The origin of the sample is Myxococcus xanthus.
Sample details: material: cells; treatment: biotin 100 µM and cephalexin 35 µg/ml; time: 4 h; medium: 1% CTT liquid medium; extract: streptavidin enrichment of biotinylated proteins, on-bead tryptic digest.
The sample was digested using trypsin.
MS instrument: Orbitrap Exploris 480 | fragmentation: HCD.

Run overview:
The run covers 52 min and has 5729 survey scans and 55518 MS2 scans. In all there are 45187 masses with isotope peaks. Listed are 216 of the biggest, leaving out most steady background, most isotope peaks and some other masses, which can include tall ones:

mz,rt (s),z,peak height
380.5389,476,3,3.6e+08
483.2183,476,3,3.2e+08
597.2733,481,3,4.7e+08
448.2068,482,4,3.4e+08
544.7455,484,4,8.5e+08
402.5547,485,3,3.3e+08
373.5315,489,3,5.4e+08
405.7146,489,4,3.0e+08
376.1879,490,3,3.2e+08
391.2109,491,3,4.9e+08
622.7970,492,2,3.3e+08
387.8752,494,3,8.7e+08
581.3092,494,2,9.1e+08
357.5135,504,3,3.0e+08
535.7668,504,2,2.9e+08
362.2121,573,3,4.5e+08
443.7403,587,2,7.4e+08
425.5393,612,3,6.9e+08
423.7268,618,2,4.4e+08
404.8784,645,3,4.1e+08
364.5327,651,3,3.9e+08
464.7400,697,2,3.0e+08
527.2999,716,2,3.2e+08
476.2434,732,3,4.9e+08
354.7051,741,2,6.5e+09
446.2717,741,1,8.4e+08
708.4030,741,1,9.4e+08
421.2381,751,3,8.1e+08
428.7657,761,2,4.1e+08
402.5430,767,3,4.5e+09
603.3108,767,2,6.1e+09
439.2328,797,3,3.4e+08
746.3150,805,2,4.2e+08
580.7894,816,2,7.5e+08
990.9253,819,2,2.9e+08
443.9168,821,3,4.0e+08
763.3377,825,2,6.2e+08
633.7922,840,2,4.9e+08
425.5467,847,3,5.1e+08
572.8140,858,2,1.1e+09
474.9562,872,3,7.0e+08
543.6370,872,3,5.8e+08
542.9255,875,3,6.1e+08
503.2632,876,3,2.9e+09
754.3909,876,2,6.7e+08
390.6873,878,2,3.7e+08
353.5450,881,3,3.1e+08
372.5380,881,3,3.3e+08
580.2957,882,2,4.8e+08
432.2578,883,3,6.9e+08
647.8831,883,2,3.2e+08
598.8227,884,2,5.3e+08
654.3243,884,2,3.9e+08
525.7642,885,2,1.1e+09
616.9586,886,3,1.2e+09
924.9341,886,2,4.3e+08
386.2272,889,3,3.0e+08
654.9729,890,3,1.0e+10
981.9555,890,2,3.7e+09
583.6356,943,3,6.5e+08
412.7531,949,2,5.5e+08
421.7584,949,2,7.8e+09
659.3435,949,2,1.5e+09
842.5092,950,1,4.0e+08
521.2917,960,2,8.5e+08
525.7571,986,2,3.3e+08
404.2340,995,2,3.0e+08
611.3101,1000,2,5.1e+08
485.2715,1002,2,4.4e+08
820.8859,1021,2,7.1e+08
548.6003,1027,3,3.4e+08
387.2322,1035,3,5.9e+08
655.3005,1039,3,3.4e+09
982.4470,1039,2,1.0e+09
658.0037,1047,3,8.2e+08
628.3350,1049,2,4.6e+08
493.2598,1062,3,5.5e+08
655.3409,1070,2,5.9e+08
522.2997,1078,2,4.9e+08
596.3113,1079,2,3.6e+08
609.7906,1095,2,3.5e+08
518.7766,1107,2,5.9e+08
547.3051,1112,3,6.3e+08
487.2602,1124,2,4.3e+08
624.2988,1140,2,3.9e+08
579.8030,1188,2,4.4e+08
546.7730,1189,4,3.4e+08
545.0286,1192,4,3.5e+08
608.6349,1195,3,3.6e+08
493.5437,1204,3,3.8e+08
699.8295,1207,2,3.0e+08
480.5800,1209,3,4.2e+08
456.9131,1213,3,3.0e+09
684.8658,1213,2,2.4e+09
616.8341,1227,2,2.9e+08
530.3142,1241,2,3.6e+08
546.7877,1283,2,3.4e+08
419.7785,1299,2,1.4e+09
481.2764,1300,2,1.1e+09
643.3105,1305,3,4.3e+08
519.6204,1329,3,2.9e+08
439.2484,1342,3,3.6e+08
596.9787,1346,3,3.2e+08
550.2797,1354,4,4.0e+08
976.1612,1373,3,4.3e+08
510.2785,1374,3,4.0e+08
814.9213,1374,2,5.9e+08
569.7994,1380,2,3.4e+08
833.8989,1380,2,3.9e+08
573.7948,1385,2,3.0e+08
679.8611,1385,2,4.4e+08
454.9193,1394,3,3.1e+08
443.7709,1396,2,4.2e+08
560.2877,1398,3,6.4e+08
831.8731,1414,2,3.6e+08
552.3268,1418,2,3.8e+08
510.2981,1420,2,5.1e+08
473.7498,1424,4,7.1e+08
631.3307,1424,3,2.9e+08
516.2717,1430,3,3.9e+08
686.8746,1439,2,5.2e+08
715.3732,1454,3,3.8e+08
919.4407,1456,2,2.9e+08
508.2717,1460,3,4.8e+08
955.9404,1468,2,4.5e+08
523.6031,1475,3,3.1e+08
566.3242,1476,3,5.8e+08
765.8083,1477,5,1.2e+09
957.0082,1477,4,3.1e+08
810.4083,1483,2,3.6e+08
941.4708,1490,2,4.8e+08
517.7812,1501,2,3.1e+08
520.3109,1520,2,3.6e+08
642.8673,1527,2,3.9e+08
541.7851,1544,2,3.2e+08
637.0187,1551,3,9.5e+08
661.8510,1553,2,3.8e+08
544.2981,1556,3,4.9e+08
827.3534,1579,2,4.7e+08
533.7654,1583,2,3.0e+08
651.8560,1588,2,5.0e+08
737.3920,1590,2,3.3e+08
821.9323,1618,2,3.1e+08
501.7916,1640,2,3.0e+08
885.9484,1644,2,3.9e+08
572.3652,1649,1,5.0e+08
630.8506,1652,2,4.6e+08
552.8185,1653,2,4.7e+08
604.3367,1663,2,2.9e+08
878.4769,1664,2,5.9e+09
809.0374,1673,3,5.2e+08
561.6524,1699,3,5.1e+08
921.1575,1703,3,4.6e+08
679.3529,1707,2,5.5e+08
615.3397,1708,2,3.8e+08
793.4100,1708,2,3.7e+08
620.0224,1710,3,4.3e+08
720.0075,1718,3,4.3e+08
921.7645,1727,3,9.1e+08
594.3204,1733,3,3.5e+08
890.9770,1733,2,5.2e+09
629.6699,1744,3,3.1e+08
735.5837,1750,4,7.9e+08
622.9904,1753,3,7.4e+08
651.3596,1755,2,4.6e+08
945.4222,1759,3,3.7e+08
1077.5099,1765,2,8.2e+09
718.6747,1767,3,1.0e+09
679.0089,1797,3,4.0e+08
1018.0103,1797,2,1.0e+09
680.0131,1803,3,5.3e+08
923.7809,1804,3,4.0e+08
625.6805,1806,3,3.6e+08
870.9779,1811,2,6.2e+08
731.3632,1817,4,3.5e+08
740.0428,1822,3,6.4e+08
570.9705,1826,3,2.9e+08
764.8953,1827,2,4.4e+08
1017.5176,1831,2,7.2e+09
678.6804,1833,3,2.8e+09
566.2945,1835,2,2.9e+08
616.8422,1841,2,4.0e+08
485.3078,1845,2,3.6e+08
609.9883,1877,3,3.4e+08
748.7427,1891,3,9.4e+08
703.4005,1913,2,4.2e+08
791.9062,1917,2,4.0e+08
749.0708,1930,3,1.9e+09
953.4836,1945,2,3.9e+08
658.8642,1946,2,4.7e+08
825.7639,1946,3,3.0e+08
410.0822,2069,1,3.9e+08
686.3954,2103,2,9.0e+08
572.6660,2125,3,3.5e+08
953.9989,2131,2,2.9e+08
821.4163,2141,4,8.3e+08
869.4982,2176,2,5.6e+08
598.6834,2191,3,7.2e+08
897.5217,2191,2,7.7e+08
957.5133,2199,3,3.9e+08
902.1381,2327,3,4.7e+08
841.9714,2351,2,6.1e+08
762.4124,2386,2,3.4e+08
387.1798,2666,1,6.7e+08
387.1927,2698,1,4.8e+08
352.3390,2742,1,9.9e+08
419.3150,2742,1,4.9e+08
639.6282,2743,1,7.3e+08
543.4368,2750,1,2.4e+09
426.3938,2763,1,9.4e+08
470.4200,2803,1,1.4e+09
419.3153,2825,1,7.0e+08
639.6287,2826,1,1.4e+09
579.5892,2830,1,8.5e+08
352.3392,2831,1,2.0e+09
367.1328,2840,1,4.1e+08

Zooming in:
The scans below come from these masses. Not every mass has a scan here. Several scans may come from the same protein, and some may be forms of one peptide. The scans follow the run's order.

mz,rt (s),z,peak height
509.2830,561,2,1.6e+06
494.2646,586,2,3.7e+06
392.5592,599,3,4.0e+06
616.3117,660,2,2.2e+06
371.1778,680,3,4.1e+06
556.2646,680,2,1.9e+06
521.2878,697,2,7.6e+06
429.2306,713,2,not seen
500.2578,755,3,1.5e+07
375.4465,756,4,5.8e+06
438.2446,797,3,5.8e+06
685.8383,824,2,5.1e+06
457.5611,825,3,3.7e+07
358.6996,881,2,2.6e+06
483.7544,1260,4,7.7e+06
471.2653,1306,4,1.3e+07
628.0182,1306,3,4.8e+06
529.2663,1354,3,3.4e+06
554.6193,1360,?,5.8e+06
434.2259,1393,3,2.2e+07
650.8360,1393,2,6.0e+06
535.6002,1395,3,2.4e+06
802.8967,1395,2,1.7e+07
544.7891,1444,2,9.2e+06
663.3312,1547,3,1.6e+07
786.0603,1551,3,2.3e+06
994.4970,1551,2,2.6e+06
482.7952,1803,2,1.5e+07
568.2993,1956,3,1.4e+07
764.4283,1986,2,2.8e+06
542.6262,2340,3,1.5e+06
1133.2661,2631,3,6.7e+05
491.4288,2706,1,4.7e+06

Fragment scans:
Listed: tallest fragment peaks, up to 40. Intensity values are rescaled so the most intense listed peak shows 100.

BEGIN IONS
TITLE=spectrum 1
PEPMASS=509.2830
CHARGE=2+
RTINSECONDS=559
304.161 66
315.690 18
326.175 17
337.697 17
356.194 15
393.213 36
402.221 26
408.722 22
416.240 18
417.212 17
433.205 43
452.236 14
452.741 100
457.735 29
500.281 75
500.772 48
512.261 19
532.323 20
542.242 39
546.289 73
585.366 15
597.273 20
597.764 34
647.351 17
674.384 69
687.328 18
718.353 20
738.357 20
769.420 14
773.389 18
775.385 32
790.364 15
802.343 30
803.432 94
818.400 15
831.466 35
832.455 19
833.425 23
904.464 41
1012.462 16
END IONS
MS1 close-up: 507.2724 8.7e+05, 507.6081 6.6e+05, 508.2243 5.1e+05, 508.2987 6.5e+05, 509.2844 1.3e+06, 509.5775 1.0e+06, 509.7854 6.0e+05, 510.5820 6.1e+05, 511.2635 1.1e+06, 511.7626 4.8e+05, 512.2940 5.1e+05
Proposed sequence: LTEKIEER
Conf.: secure, 99%
Also possible: nothing close
From: Nucleoid-associated protein MXAN_1931 (MXAN_1931, Q1DAZ8)
Ions assigned: y2 = 304.16; y3 = 433.21; y4 = 546.29; y5 = 674.38; y5^2 = 337.70; y6 = 803.43; y6^2 = 402.22; y7 = 904.46; y7^2 = 452.74; b5 = 585.37; y6-H2O^2 = 393.21; b3-H2O = 326.18; prec-H2O^2 = 500.28; prec-NH3^2 = 500.77

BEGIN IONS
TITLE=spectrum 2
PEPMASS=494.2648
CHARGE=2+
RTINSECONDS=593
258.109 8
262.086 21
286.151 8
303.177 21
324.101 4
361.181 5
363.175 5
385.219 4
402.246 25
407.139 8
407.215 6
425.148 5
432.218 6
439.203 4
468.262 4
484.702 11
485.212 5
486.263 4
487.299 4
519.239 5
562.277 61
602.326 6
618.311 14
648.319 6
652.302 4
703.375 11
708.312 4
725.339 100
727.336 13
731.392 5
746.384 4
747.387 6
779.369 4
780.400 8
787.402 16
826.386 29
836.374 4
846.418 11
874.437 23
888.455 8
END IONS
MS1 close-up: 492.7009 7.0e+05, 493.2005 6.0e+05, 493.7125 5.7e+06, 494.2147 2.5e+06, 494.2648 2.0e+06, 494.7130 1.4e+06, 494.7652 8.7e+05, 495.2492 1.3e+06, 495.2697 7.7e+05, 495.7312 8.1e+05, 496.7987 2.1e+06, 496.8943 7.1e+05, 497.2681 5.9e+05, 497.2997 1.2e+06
Proposed sequence: ISGQDQALR
Conf.: probable, 90%
Also possible: nothing close
From: Uncharacterized protein (MXAN_6084, Q1CZF4)
Ions assigned: y4 = 487.30; y5 = 602.33; y7 = 787.40; y8 = 874.44
Likely co-fragmented peptide: C[+57.0215]TYC[+57.0215]VQR/2 at m/z 493.71, with b2 = 262.09; y2 = 303.18; y3 = 402.25; b3 = 425.15; y4 = 562.28; y5 = 725.34; y6 = 826.39

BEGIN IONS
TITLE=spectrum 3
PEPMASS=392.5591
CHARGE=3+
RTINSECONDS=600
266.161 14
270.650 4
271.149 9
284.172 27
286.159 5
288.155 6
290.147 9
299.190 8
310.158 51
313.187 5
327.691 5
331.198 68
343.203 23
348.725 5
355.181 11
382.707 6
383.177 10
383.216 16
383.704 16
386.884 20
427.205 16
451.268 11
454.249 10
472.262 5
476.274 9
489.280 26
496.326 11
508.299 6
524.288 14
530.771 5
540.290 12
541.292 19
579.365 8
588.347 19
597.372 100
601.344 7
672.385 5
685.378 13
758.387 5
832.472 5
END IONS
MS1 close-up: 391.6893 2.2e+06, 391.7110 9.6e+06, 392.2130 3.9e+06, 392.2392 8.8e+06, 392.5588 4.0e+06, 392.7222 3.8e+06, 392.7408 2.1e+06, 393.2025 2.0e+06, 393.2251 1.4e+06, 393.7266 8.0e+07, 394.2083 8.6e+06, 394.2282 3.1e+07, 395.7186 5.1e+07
Proposed sequence: KSQDKLELSK
Conf.: probable, 90%
Also possible: nothing close
From: Large ribosomal subunit protein bL33A (rpmG1, Q1D7V0)
Ions assigned: y4 = 476.27; y7 = 832.47; y9^2 = 524.29; y8-NH3^2 = 472.26; prec-NH3^3 = 386.88

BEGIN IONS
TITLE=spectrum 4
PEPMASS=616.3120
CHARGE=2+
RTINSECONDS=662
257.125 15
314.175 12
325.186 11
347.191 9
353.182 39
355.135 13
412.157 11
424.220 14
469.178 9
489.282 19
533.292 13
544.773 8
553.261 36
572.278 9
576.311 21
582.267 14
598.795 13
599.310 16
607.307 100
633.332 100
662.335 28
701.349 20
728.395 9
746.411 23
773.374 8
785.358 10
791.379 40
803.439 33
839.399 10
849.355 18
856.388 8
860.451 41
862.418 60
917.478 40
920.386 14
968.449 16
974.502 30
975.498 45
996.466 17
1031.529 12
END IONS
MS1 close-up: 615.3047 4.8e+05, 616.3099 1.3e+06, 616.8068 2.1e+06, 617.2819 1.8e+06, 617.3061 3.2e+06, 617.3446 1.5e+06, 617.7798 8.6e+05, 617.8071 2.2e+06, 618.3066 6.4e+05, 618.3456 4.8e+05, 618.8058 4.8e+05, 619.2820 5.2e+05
Proposed sequence: QQLAEESVEAK
Conf.: secure, 99%
Also possible: nothing close
From: Nucleoid-associated protein MXAN_1931 (MXAN_1931, Q1DAZ8)
Ions assigned: y3 = 347.19; y5 = 533.29; y6 = 662.34; y7 = 791.38; y8 = 862.42; y9 = 975.50; b2 = 257.13; y7-H2O = 773.37; b3-NH3 = 353.18; b4-NH3 = 424.22; b5-NH3 = 553.26; b9-H2O = 996.47; prec-H2O^2 = 607.31

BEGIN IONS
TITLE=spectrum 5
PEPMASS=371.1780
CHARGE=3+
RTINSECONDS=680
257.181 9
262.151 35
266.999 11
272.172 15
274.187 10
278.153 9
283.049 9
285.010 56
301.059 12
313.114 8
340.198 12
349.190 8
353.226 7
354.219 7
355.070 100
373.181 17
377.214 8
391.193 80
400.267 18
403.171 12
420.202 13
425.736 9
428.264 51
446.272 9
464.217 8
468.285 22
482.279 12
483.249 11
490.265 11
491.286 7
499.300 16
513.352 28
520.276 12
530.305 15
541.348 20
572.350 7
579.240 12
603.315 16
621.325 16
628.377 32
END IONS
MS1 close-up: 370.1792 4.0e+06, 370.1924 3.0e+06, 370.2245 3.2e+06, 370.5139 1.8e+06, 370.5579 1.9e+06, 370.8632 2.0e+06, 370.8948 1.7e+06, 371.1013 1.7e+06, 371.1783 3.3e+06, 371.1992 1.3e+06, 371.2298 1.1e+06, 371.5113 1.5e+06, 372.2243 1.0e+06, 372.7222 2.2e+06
Proposed sequence: QHPGIDDAMK
Conf.: probable, 90%
Also possible: nothing close
From: Uncharacterized protein (MXAN_6084, Q1CZF4)
Ions assigned: y2 = 278.15; y3 = 349.19; y4 = 464.22; y5 = 579.24; b4 = 420.20; b4-NH3 = 403.17

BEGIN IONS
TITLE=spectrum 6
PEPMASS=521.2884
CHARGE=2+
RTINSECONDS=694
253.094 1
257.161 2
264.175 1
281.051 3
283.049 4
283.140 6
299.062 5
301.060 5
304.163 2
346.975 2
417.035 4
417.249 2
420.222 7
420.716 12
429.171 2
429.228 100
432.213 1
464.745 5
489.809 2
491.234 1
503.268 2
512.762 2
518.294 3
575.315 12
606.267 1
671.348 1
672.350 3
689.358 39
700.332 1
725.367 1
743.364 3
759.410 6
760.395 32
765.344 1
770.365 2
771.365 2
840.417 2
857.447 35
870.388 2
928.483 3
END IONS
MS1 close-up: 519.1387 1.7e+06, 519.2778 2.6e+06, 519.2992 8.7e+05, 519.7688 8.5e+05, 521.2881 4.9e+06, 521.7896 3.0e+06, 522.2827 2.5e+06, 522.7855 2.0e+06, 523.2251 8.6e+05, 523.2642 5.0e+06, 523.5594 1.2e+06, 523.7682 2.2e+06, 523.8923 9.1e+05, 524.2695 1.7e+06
Proposed sequence: LAPANGTLER
Conf.: secure, 99%
Also possible: nothing close
From: Glutathione transferase GstA (gstA, A0A7Y4IQN0)
Ions assigned: y2 = 304.16; y3 = 417.25; y4 = 518.29; y5 = 575.32; y6 = 689.36; y7 = 760.40; y8 = 857.45; y8^2 = 429.23; y9 = 928.48; y9^2 = 464.75; y6-H2O = 671.35; y7-NH3 = 743.36; y8-NH3 = 840.42; y8-H2O^2 = 420.22; y8-NH3^2 = 420.72; internal-PAN = 283.14

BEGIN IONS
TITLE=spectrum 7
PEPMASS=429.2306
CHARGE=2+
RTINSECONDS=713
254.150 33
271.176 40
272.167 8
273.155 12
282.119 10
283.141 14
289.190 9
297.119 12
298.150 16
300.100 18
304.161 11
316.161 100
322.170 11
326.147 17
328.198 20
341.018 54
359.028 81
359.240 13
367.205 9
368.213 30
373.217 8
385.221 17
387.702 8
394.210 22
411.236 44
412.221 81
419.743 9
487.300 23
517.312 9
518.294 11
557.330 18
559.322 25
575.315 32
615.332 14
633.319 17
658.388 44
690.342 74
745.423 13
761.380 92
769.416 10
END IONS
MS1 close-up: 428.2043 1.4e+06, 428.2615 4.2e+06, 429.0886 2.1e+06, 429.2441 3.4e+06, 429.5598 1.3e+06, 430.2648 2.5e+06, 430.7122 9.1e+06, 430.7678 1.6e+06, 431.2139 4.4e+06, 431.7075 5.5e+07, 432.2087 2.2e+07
Proposed sequence: PANGTLER
Conf.: outside chance, 30%
Also possible: nothing close
From: Glutathione transferase GstA (gstA, A0A7Y4IQN0), if the peptide is right
Ions assigned: y2 = 304.16; y4 = 518.29; y5 = 575.32; b3 = 283.14

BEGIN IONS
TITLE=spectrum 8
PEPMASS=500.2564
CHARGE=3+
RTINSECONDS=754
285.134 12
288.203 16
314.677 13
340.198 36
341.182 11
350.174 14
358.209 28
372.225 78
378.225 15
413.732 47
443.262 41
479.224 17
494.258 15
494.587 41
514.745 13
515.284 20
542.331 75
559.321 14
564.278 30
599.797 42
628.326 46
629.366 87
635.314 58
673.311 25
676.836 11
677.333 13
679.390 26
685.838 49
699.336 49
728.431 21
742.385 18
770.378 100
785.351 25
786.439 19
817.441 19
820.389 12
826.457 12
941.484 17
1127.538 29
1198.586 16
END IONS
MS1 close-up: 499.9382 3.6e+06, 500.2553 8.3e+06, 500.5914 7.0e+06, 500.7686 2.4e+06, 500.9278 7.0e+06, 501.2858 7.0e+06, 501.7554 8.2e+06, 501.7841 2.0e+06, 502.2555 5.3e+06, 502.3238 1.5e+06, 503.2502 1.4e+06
Proposed sequence: KTAAGEDFHAINPK
Conf.: probable, 90%
Also possible: nothing close
From: Glutathione transferase GstA (gstA, A0A7Y4IQN0)
Ions assigned: y3 = 358.21; y5 = 542.33; y6 = 679.39; y6^2 = 340.20; y7 = 826.46; y7^2 = 413.73; y8 = 941.48; y10 = 1127.54; y10^2 = 564.28; y11 = 1198.59; y11^2 = 599.80; y12^2 = 635.31; y13^2 = 685.84; b4 = 372.23; b7 = 673.31; b8 = 820.39; b9^2 = 479.22; b10^2 = 514.75; b13^2 = 676.84; y3-NH3 = 341.18; y13-NH3^2 = 677.33; prec-H2O^3 = 494.26; prec-NH3^3 = 494.59; internal-FH = 285.13

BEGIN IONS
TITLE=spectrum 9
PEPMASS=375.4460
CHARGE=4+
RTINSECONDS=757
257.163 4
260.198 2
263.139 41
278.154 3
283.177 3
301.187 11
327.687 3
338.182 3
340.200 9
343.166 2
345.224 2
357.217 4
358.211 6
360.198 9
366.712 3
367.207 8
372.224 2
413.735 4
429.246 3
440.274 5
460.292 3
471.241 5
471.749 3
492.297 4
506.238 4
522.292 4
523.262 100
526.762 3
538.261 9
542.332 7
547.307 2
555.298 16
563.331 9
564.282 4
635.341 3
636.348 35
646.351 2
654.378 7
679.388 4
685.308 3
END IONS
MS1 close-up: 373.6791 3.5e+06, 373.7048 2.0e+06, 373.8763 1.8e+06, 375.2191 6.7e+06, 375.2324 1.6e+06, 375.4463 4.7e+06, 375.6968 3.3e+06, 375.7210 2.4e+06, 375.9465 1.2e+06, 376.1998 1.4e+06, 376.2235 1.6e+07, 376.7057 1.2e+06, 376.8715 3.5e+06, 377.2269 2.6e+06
Same neutral mass as scan 8, in a different charge state and at about the same time. Recurring here: that scan's b4, y3, y5, y6, y6^2, y7^2 and y10^2.
Proposed sequence: KTAAGEDFHAINPK
Conf.: secure, 99%
Also possible: nothing close
From: Glutathione transferase GstA (gstA, A0A7Y4IQN0)
Ions assigned: y3 = 358.21; y5 = 542.33; y6 = 679.39; y6^2 = 340.20; y7^2 = 413.74; y8^2 = 471.24; y10^2 = 564.28; b3 = 301.19; b4 = 372.22; b5 = 429.25; y9-H2O^2 = 526.76; b3-H2O = 283.18; b10-NH3^2 = 506.24
Likely co-fragmented peptide: GKAFGIR/2 at m/z 374.73, with b3 = 257.16; y3 = 345.22; y4 = 492.30; y5 = 563.33

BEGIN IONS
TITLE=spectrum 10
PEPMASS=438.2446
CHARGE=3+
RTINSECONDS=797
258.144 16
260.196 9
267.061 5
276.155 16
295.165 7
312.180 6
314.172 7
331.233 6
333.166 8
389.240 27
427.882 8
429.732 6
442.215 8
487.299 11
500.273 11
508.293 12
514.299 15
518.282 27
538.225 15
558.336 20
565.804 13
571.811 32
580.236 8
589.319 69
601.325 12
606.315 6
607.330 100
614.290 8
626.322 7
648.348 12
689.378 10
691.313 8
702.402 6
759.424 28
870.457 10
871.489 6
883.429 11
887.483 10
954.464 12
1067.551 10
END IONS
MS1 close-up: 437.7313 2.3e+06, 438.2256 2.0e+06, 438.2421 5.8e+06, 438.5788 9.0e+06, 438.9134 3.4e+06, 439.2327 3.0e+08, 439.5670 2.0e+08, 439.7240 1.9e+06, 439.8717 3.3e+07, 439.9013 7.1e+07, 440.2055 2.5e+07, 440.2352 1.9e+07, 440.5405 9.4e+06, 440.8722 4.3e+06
Proposed sequence: VADRPSVQEALK
Conf.: secure, 99%
Also possible: nothing close
From: Glutathione transferase GstA (gstA, A0A7Y4IQN0)
Ions assigned: y2 = 260.20; y3 = 331.23; y8 = 871.49; y9^2 = 514.30; y10^2 = 571.81; y11^2 = 607.33; b6 = 626.32; a3 = 258.14; internal-EAL = 314.17
Likely co-fragmented peptide: NADKQGLAELEK/3 at m/z 439.23, with y2 = 276.16; y3 = 389.24; y4 = 518.28; y5 = 589.32; b6 = 614.29; y6 = 702.40; y7 = 759.42; y8 = 887.48

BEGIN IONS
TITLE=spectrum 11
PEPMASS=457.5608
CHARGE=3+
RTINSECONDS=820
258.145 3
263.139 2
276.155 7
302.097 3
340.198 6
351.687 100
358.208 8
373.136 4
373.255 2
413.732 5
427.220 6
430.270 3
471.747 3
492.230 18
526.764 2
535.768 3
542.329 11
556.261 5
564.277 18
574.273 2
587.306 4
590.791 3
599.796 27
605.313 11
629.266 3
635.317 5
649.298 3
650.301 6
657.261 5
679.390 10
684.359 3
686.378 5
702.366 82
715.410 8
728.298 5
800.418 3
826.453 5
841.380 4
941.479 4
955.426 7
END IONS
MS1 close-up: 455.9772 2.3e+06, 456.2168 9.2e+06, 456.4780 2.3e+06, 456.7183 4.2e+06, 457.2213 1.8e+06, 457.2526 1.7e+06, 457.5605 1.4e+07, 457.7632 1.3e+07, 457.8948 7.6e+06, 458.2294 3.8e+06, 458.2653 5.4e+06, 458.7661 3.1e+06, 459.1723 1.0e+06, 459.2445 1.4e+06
Against scan 8, this peptide measures about 128.09 Da lighter. The peaks in common include scan 8's y6, y6^2, y7, y7^2, y8, y10^2, y11^2 and y12^2.
Proposed sequence: TAAGEDFHAINPK
Conf.: secure, 99%
Also possible: nothing close
From: Glutathione transferase GstA (gstA, A0A7Y4IQN0)
Ions assigned: y3 = 358.21; y5 = 542.33; y6 = 679.39; y6^2 = 340.20; y7 = 826.45; y7^2 = 413.73; y8 = 941.48; y9^2 = 535.77; y10^2 = 564.28; y11^2 = 599.80; y12^2 = 635.32; y9-H2O^2 = 526.76; y11-H2O^2 = 590.79; internal-GED = 302.10; internal-AGED = 373.14

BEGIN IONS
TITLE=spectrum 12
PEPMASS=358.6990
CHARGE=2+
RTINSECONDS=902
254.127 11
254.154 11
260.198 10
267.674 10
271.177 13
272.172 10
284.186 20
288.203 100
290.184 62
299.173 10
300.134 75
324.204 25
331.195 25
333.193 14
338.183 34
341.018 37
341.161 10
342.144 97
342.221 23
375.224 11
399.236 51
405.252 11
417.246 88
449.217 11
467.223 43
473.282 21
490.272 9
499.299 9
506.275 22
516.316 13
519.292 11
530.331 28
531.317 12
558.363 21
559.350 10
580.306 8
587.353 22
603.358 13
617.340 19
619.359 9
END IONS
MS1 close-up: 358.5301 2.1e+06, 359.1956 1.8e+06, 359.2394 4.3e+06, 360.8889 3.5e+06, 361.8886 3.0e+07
Proposed sequence: unknown

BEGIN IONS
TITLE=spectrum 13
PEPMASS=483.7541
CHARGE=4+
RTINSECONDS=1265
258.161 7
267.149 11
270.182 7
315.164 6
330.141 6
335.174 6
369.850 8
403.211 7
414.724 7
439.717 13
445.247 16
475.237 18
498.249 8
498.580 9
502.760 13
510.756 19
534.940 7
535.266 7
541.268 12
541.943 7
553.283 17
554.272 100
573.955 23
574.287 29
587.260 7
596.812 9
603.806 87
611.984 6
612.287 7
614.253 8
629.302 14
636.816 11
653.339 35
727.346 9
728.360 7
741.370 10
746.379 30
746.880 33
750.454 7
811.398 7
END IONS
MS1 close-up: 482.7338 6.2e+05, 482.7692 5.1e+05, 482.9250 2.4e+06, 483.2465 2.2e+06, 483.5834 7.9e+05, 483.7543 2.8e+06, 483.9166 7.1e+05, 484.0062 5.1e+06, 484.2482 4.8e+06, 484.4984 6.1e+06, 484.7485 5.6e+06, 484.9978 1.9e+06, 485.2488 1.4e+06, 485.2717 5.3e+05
Proposed sequence: VIVGAHGVAAEEDHLVMGK
Conf.: uncertain, 60%
Also possible: nothing close
From: Uncharacterized protein (MXAN_6084, Q1CZF4), if the peptide is right
Ions assigned: y3 = 335.17; y14^3 = 498.25; y17^3 = 573.96; y14^3 isotope = 498.58; y17^3 isotope = 574.29

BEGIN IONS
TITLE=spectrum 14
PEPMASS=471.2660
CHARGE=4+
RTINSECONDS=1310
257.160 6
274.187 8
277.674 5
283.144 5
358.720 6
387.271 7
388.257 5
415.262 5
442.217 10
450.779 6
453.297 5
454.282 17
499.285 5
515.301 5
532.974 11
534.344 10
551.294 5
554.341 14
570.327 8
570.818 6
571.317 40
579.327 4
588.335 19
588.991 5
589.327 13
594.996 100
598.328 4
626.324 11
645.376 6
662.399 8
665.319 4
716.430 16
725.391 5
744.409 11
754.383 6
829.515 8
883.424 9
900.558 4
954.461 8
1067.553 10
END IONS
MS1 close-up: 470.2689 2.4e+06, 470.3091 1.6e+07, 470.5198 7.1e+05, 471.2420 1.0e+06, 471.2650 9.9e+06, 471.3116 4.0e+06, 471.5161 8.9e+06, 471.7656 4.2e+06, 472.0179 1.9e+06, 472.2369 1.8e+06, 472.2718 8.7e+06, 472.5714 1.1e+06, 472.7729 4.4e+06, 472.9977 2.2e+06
Relative to scan 10, the neutral mass is about 569.32 Da heavier. Recurring here: that scan's b6. Moved by the same mass: scan 10's y2 to 829.52 (y8 here), y3 to 900.56 (y9 here).
Proposed sequence: VADRPSVQEALKAEGLAK
Conf.: secure, 99%
Also possible: nothing close
From: Glutathione transferase GstA (gstA, A0A7Y4IQN0)
Ions assigned: y4 = 388.26; y6 = 588.34; y7 = 716.43; y7^2 = 358.72; y8 = 829.52; y8^2 = 415.26; y9 = 900.56; y9^2 = 450.78; y10^2 = 515.30; y11^2 = 579.33; y15^3 = 532.97; y16^3 = 571.32; y17^3 = 595.00; b6 = 626.32; b7 = 725.39; y5-H2O = 499.29; y6-H2O = 570.33; y11-NH3^2 = 570.82; a6 = 598.33

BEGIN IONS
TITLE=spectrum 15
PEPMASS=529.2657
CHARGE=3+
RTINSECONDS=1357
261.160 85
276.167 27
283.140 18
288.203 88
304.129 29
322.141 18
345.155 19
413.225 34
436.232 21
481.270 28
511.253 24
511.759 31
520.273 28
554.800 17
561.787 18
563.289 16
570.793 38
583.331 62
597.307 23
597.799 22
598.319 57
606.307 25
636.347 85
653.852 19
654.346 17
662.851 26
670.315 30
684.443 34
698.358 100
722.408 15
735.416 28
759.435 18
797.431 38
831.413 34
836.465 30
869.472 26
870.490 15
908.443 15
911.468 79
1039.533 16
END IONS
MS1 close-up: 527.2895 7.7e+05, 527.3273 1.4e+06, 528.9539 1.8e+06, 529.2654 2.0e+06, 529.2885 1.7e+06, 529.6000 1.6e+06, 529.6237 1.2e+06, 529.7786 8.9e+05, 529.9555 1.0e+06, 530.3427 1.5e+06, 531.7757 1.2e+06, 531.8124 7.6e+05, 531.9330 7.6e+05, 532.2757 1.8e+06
Proposed sequence: EGGFSFTTEKVDIR
Conf.: probable, 90%
Also possible: nothing close
From: Glutathione transferase GstA (gstA, A0A7Y4IQN0)
Ions assigned: y2 = 288.20; y6 = 759.44; y8^2 = 481.27; y9^2 = 554.80; y10^2 = 598.32; y11-H2O^2 = 662.85
Likely co-fragmented peptide: FLLATQNVDGLHTR/3 at m/z 528.95, with b2 = 261.16; y2 = 276.17; y3 = 413.23; y5 = 583.33; y6 = 698.36; y7 = 797.43; y8 = 911.47; y9 = 1039.53

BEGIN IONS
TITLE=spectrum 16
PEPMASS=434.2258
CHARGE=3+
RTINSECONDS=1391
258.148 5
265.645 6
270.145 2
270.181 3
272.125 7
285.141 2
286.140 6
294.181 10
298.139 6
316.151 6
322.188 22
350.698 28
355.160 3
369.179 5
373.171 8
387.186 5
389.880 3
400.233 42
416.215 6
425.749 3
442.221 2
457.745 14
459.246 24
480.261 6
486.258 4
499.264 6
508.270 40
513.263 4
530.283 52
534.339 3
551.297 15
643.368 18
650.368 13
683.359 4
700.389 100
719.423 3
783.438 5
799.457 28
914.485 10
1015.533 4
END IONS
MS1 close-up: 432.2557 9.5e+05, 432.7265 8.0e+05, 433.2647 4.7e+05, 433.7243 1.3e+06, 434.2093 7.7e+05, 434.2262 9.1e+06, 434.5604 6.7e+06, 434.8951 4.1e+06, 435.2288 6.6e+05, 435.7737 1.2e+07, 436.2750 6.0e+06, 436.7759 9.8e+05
Proposed sequence: DGITDVGLAHFR
Conf.: secure, 99%
Also possible: nothing close
From: Restriction/modification enzyme (MXAN_1808, Q1DBB9)
Ions assigned: y2 = 322.19; y3 = 459.25; y4 = 530.28; y4^2 = 265.65; y5 = 643.37; y6 = 700.39; y6^2 = 350.70; y7 = 799.46; y7^2 = 400.23; y8 = 914.49; y8^2 = 457.75; y9 = 1015.53; y9^2 = 508.27; b3 = 286.14; b4 = 387.19; y3-NH3 = 442.22; y6-NH3 = 683.36; y9-H2O^2 = 499.26; b4-H2O = 369.18; internal-VGL = 270.18; internal-DVG = 272.13; internal-TDVG = 373.17
Likely co-fragmented peptide: DTVAWFK/2 at m/z 433.72, with y2 = 294.18; b3 = 316.15; y3 = 480.26; y4 = 551.30; y5 = 650.37

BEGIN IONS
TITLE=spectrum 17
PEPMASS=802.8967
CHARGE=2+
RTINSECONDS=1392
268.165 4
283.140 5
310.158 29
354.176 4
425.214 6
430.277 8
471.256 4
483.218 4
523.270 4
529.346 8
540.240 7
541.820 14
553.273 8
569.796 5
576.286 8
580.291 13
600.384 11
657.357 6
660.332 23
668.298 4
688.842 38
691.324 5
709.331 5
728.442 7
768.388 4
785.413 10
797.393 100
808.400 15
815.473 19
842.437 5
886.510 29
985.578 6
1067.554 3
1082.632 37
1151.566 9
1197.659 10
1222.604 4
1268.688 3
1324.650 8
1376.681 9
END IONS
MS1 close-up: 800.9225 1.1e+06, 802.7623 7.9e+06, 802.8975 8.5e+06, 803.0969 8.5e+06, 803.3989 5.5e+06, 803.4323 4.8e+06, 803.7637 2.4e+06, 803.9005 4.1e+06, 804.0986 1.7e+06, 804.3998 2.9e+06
Proposed sequence: VEGPAK[+226.0776]PFGASYR
Conf.: probable, 90%
Also possible: nothing close
From: Restriction/modification enzyme (MXAN_1808, Q1DBB9)
Ions assigned: y3 = 425.21; y5 = 553.27; y7 = 797.39; y8 = 1151.57; y8^2 = 576.29; y9 = 1222.60; y10^2 = 660.33; y11 = 1376.68; y11^2 = 688.84; b6 = 808.40; internal-PAK[+226.0776] = 523.27; internal-GPAK[+226.0776] = 580.29

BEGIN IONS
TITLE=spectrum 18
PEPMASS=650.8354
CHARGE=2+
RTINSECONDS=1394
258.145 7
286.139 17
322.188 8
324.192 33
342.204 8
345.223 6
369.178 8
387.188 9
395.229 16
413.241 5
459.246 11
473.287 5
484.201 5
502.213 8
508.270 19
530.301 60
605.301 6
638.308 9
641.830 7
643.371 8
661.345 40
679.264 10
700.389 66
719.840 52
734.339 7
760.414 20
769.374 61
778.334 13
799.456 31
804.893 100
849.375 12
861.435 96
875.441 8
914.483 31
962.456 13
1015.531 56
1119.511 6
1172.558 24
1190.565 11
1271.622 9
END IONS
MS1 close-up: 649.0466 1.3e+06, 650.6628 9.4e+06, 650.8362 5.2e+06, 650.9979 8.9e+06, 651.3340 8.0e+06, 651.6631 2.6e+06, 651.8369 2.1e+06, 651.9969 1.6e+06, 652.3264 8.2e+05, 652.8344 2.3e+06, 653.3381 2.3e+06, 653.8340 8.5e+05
The same neutral mass as scan 16, in a different charge state and at about the same time. Recurring here: scan 16's y2, y3, y5, y6, y7, y8, y9 and y9^2.
Proposed sequence: DGITDVGLAHFR
Conf.: secure, 99%
Also possible: nothing close
From: Restriction/modification enzyme (MXAN_1808, Q1DBB9)
Ions assigned: y2 = 322.19; y3 = 459.25; y5 = 643.37; y6 = 700.39; y7 = 799.46; y8 = 914.48; y9 = 1015.53; y9^2 = 508.27; b3 = 286.14; b4 = 387.19; b5 = 502.21; b4-H2O = 369.18; b5-H2O = 484.20; a3 = 258.15; prec-H2O^2 = 641.83

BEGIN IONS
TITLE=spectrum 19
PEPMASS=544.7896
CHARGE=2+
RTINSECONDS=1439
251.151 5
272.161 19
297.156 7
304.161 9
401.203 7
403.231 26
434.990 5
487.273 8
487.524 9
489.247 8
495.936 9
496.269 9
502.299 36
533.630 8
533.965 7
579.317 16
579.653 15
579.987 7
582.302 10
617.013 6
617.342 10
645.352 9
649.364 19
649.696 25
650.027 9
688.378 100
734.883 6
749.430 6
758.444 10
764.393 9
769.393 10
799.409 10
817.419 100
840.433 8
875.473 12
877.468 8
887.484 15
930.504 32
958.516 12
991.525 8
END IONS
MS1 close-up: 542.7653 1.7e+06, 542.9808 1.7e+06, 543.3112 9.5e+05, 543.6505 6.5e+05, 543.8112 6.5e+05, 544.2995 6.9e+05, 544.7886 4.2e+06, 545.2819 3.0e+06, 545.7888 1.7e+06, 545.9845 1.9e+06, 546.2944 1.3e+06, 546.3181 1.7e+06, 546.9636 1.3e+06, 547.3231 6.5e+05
Proposed sequence: SAIEWVVER
Conf.: secure, 99%
Also possible: nothing close
From: Restriction/modification enzyme (MXAN_1808, Q1DBB9)
Ions assigned: y2 = 304.16; y3 = 403.23; y4 = 502.30; y5 = 688.38; y6 = 817.42; y7 = 930.50; b3 = 272.16; b4 = 401.20; y6-H2O = 799.41

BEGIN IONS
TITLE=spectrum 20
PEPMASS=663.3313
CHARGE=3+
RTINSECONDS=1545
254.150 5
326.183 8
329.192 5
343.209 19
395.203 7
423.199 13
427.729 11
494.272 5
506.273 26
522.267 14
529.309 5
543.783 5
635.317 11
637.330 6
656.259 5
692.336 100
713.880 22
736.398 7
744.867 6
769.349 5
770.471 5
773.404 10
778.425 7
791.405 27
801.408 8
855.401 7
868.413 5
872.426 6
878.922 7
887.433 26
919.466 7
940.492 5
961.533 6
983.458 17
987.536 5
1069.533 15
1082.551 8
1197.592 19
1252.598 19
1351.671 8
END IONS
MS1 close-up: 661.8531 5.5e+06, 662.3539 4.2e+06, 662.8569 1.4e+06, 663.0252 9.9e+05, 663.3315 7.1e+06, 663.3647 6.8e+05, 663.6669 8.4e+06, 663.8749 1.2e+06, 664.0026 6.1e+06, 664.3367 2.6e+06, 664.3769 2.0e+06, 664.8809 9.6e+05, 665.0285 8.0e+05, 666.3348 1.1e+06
Proposed sequence: TLGDLHVGFEQVGEYPAR
Conf.: secure, 99%
Also possible: nothing close
From: Restriction/modification enzyme (MXAN_1808, Q1DBB9)
Ions assigned: y3 = 343.21; y4 = 506.27; y5 = 635.32; y6 = 692.34; y7 = 791.41; y8 = 919.47; y11 = 1252.60; y12 = 1351.67; y13^2 = 744.87; y14^2 = 801.41; y16^2 = 887.43; b6 = 637.33; b7 = 736.40; b9 = 940.49; b10 = 1069.53; b11 = 1197.59; y3-NH3 = 326.18; y16-NH3^2 = 878.92; b3-H2O = 254.15; internal-GDLH = 423.20

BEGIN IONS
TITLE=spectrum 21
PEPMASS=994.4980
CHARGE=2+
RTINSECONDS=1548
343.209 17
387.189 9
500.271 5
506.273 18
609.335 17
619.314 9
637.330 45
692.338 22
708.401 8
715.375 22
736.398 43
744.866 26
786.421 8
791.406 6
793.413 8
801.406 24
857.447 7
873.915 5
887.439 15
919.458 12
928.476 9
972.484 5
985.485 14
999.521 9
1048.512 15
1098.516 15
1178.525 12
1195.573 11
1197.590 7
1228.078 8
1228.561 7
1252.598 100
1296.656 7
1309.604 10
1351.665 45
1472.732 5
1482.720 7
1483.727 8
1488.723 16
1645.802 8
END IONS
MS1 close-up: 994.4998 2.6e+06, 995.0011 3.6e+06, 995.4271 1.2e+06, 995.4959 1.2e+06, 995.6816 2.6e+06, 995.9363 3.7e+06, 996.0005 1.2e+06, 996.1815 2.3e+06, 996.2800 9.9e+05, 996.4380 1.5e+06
The same neutral mass as scan 20, at another charge and at about the same time. Shared peaks include that scan's y6, y7, y8, y11, y12, y13^2, y14^2 and y16^2.
Proposed sequence: TLGDLHVGFEQVGEYPAR
Conf.: secure, 99%
Also possible: nothing close
From: Restriction/modification enzyme (MXAN_1808, Q1DBB9)
Ions assigned: y3 = 343.21; y4 = 506.27; y6 = 692.34; y7 = 791.41; y8 = 919.46; y9 = 1048.51; y10 = 1195.57; y11 = 1252.60; y12 = 1351.67; y13 = 1488.72; y13^2 = 744.87; y14^2 = 801.41; y16^2 = 887.44; b4 = 387.19; b5 = 500.27; b6 = 637.33; b7 = 736.40; b8 = 793.41; b11 = 1197.59; b12 = 1296.66; b14 = 1482.72; b6-H2O = 619.31; a6 = 609.34; a7 = 708.40; prec-H2O^2 = 985.49; b14 isotope = 1483.73

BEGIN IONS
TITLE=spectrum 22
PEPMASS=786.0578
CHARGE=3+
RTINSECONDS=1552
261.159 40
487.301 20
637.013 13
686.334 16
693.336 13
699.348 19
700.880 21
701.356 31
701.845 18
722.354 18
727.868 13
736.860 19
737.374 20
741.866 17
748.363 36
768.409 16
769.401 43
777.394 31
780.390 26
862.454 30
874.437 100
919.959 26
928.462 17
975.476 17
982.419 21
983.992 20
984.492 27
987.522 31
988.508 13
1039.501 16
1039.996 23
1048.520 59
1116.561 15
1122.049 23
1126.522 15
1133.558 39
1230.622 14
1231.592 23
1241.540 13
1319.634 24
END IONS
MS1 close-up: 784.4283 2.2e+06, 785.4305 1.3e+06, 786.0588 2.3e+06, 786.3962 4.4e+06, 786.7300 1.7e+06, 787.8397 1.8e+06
Proposed sequence: LFEQDWHAVDKISGQDQALR
Conf.: secure, 99%
Also possible: nothing close
From: Uncharacterized protein (MXAN_6084, Q1CZF4)
Ions assigned: y4 = 487.30; y8 = 874.44; y9 = 987.52; y11 = 1230.62; y13^2 = 700.88; y14^2 = 769.40; y15^2 = 862.45; y16^2 = 919.96; y17^2 = 983.99; y18^2 = 1048.52; y19^2 = 1122.05; y19^3 = 748.36; b2 = 261.16; b9 = 1126.52; b10 = 1241.54; b12^2 = 741.87; y17-NH3^2 = 975.48; y18-H2O^2 = 1039.50; y18-NH3^2 = 1040.00; prec-NH3^3 = 780.39; y17^2 isotope = 984.49

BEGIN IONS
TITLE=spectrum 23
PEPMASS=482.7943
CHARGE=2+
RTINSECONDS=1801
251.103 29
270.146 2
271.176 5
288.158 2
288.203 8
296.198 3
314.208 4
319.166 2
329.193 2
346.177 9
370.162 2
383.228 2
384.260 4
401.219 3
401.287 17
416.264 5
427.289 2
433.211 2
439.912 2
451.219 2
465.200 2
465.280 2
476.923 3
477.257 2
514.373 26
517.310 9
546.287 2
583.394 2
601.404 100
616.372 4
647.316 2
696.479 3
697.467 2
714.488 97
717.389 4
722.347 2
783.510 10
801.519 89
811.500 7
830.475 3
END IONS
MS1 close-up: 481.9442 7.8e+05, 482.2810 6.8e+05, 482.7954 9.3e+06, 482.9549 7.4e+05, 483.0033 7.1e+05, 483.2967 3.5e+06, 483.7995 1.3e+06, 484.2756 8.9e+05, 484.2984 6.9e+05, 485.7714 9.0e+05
Proposed sequence: YSLSLLLR
Conf.: secure, 99%
Also possible: nothing close
From: Restriction/modification enzyme (MXAN_1808, Q1DBB9)
Ions assigned: y2 = 288.20; y3 = 401.29; y4 = 514.37; y5 = 601.40; y6 = 714.49; y7 = 801.52; b2 = 251.10; b4 = 451.22; y2-NH3 = 271.18; y3-NH3 = 384.26; y5-H2O = 583.39; y6-H2O = 696.48; y6-NH3 = 697.47; y7-H2O = 783.51; b3-H2O = 346.18; b4-H2O = 433.21; internal-LSL-H2O = 296.20; internal-LSL = 314.21; internal-LSLL = 427.29
Likely co-fragmented peptide: KLFAQELVTGLAR/3 at m/z 482.62, with y4 = 416.26; y5 = 517.31; b6 = 717.39; b7 = 830.48

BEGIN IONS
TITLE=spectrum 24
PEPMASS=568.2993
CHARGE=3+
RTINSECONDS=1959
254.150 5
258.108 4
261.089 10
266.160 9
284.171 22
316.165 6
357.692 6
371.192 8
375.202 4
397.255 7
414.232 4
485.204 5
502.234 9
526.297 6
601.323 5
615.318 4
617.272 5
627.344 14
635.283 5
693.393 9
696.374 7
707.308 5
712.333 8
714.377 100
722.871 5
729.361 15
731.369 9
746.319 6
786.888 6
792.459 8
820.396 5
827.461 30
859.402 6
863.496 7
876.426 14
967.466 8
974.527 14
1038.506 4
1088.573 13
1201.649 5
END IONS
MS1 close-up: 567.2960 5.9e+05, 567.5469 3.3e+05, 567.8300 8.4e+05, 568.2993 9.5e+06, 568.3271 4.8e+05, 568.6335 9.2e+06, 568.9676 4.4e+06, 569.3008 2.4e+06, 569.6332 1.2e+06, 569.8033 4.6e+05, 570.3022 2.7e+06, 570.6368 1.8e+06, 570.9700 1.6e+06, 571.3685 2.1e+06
Proposed sequence: LQEMLNFISTEIHK
Conf.: secure, 99%
Also possible: nothing close
From: Glutathione transferase GstA (gstA, A0A7Y4IQN0)
Ions assigned: y2 = 284.17; y3 = 397.26; y4 = 526.30; y5 = 627.34; y6 = 714.38; y6^2 = 357.69; y7 = 827.46; y7^2 = 414.23; y8 = 974.53; y9 = 1088.57; y10 = 1201.65; y12^2 = 731.37; b3 = 371.19; b4 = 502.23; b5 = 615.32; b6 = 729.36; b7 = 876.43; y2-H2O = 266.16; y6-H2O = 696.37; y13-NH3^2 = 786.89; b4-NH3 = 485.20; b6-NH3 = 712.33; b7-NH3 = 859.40; internal-QE = 258.11; internal-EM = 261.09; internal-LNF = 375.20

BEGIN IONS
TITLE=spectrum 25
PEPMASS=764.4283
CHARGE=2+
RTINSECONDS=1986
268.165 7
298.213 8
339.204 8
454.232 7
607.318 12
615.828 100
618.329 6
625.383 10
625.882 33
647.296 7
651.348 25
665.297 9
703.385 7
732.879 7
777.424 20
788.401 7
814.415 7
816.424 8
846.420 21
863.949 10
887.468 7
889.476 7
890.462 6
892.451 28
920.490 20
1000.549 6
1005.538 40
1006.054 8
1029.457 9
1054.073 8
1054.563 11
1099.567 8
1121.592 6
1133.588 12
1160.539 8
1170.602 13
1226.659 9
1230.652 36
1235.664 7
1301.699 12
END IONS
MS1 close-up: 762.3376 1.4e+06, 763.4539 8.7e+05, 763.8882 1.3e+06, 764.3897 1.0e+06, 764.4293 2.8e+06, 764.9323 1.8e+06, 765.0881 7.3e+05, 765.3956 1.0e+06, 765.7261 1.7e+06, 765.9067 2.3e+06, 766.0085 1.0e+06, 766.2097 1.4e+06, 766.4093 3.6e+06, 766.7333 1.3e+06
Proposed sequence: LLAPQLDGFEGVLR
Conf.: probable, 90%
Also possible: nothing close
From: DUF2378 family protein (HNV28_06740, A0A7Y4IG64)
Ions assigned: y7 = 777.42; y8 = 892.45; y9 = 1005.54; y10 = 1133.59; y11 = 1230.65; y11^2 = 615.83; y12 = 1301.70; y12^2 = 651.35; b3 = 298.21; y6-NH3 = 703.39; y11-NH3^2 = 607.32; internal-PQL = 339.20; internal-PQLD = 454.23

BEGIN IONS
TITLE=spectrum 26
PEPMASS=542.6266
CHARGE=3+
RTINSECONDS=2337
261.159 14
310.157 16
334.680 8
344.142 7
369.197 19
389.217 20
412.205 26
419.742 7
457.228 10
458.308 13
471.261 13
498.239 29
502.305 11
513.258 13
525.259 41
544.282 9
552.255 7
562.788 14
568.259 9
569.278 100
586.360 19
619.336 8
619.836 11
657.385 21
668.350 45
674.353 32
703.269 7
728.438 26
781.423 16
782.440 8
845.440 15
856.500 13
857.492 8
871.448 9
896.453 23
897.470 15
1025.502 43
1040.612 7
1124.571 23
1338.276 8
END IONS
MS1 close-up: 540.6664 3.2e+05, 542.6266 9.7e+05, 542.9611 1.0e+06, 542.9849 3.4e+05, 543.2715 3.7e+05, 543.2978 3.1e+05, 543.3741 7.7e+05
Proposed sequence: FLQLVEDLVAEGHR
Conf.: secure, 99%
Also possible: nothing close
From: Helicase (BHS09_26890, A0AAE6G437)
Ions assigned: y3 = 369.20; y4 = 498.24; y5 = 569.28; y6 = 668.35; y6^2 = 334.68; y7 = 781.42; y8 = 896.45; y9 = 1025.50; y9^2 = 513.26; y10 = 1124.57; y10^2 = 562.79; y11^2 = 619.34; b2 = 261.16; b3 = 389.22; b4 = 502.31; b7 = 845.44; y5-NH3 = 552.26; y12-H2O^2 = 674.35; internal-VED = 344.14; internal-LVED = 457.23; y11^2 isotope = 619.84

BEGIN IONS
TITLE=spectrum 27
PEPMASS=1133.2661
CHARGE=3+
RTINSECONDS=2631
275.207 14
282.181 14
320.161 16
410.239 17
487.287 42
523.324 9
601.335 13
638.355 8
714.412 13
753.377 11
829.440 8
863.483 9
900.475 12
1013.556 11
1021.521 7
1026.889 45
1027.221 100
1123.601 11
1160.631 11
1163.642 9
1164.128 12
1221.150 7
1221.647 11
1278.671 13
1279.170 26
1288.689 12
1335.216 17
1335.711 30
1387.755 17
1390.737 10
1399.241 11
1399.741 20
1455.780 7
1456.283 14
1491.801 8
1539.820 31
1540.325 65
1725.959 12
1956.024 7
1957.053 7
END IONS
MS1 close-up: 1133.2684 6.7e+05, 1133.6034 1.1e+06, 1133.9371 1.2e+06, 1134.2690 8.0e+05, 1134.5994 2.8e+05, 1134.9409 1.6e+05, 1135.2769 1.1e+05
Proposed sequence: GYVPALQLDDGSLLTEGPAIVQFLADQVPDKK
Conf.: secure, 99%
Also possible: nothing close
From: Glutathione transferase GstA (gstA, A0A7Y4IQN0)
Ions assigned: y2 = 275.21; y4 = 487.29; y6 = 714.41; y7 = 829.44; y8 = 900.48; y9 = 1013.56; y10 = 1160.63; y11 = 1288.69; y12 = 1387.76; y16 = 1725.96; y16^2 = 863.48; y18 = 1956.02; y22^2 = 1163.64; y23^2 = 1221.15; y24^2 = 1278.67; y25^2 = 1335.22; y26^2 = 1399.24; y27^2 = 1455.78; y29^2 = 1539.82; y29^3 = 1026.89; b3 = 320.16; b6 = 601.34; y26-NH3^2 = 1390.74; internal-PAL = 282.18; internal-PALQ = 410.24; internal-PALQL = 523.32; internal-PALQLD = 638.36; y29^3 isotope = 1027.22; y23^2 isotope = 1221.65; y24^2 isotope = 1279.17; y25^2 isotope = 1335.71; y26^2 isotope = 1399.74; y27^2 isotope = 1456.28; y29^2 isotope = 1540.33

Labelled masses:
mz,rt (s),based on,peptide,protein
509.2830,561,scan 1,LTEKIEER,MXAN_1931
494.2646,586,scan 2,ISGQDQALR,Uncharacterized protein (Q1CZF4)
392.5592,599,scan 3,KSQDKLELSK,rpmG1
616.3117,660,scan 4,QQLAEESVEAK,MXAN_1931
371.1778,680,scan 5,QHPGIDDAMK,Uncharacterized protein (Q1CZF4)
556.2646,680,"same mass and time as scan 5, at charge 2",QHPGIDDAMK,Uncharacterized protein (Q1CZF4)
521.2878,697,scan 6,LAPANGTLER,gstA
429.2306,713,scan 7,PANGTLER (only a guess),"gstA, if the peptide is right"
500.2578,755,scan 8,KTAAGEDFHAINPK,gstA
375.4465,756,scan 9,KTAAGEDFHAINPK,gstA
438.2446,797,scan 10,VADRPSVQEALK,gstA
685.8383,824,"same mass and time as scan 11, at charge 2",TAAGEDFHAINPK,gstA
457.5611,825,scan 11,TAAGEDFHAINPK,gstA
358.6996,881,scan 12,not assigned,-
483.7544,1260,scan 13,VIVGAHGVAAEEDHLVMGK (uncertain),"Uncharacterized protein (Q1CZF4), if the peptide is right"
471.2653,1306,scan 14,VADRPSVQEALKAEGLAK,gstA
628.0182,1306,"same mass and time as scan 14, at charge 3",VADRPSVQEALKAEGLAK,gstA
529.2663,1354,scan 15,EGGFSFTTEKVDIR,gstA
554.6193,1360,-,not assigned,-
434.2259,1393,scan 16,DGITDVGLAHFR,Restriction/modification enzyme (Q1DBB9)
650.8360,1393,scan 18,DGITDVGLAHFR,Restriction/modification enzyme (Q1DBB9)
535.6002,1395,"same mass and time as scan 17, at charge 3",VEGPAK[+226.0776]PFGASYR,Restriction/modification enzyme (Q1DBB9)
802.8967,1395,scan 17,VEGPAK[+226.0776]PFGASYR,Restriction/modification enzyme (Q1DBB9)
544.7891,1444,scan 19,SAIEWVVER,Restriction/modification enzyme (Q1DBB9)
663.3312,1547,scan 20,TLGDLHVGFEQVGEYPAR,Restriction/modification enzyme (Q1DBB9)
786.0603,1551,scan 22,LFEQDWHAVDKISGQDQALR,Uncharacterized protein (Q1CZF4)
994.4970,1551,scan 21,TLGDLHVGFEQVGEYPAR,Restriction/modification enzyme (Q1DBB9)
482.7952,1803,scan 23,YSLSLLLR,Restriction/modification enzyme (Q1DBB9)
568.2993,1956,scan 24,LQEMLNFISTEIHK,gstA
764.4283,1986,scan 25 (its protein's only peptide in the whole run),LLAPQLDGFEGVLR,DUF2378 family protein (A0A7Y4IG64) (rests on one peptide)
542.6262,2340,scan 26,FLQLVEDLVAEGHR,Helicase (A0AAE6G437)
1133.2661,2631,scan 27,GYVPALQLDDGSLLTEGPAIVQFLADQVPDKK,gstA
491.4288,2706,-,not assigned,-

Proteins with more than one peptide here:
- Scans 1 and 4: 2 peptides of Nucleoid-associated protein MXAN_1931 (MXAN_1931, Q1DAZ8). These scans cover residues 16-23 and 25-35 of its 105 residues.
- Scans 2, 5 and 22: 3 peptides of Uncharacterized protein (MXAN_6084, Q1CZF4). These scans cover residues 84-103 and 114-123 of its 155 residues. Scan 13 may belong here too.
- Scans 6, 8, 9, 10, 11, 14, 15, 24 and 27: 8 peptides of Glutathione transferase GstA (gstA, A0A7Y4IQN0). These scans cover residues 20-33, 36-91, 94-107 and 185-202 of its 202 residues. Scan 7 may belong here too.
- Scans 16, 17, 18, 19, 20, 21 and 23: 5 peptides of Restriction/modification enzyme (MXAN_1808, Q1DBB9). These scans cover residues 1439-1450, 1509-1539, 1578-1586 and 1614-1621 of its 1656 residues.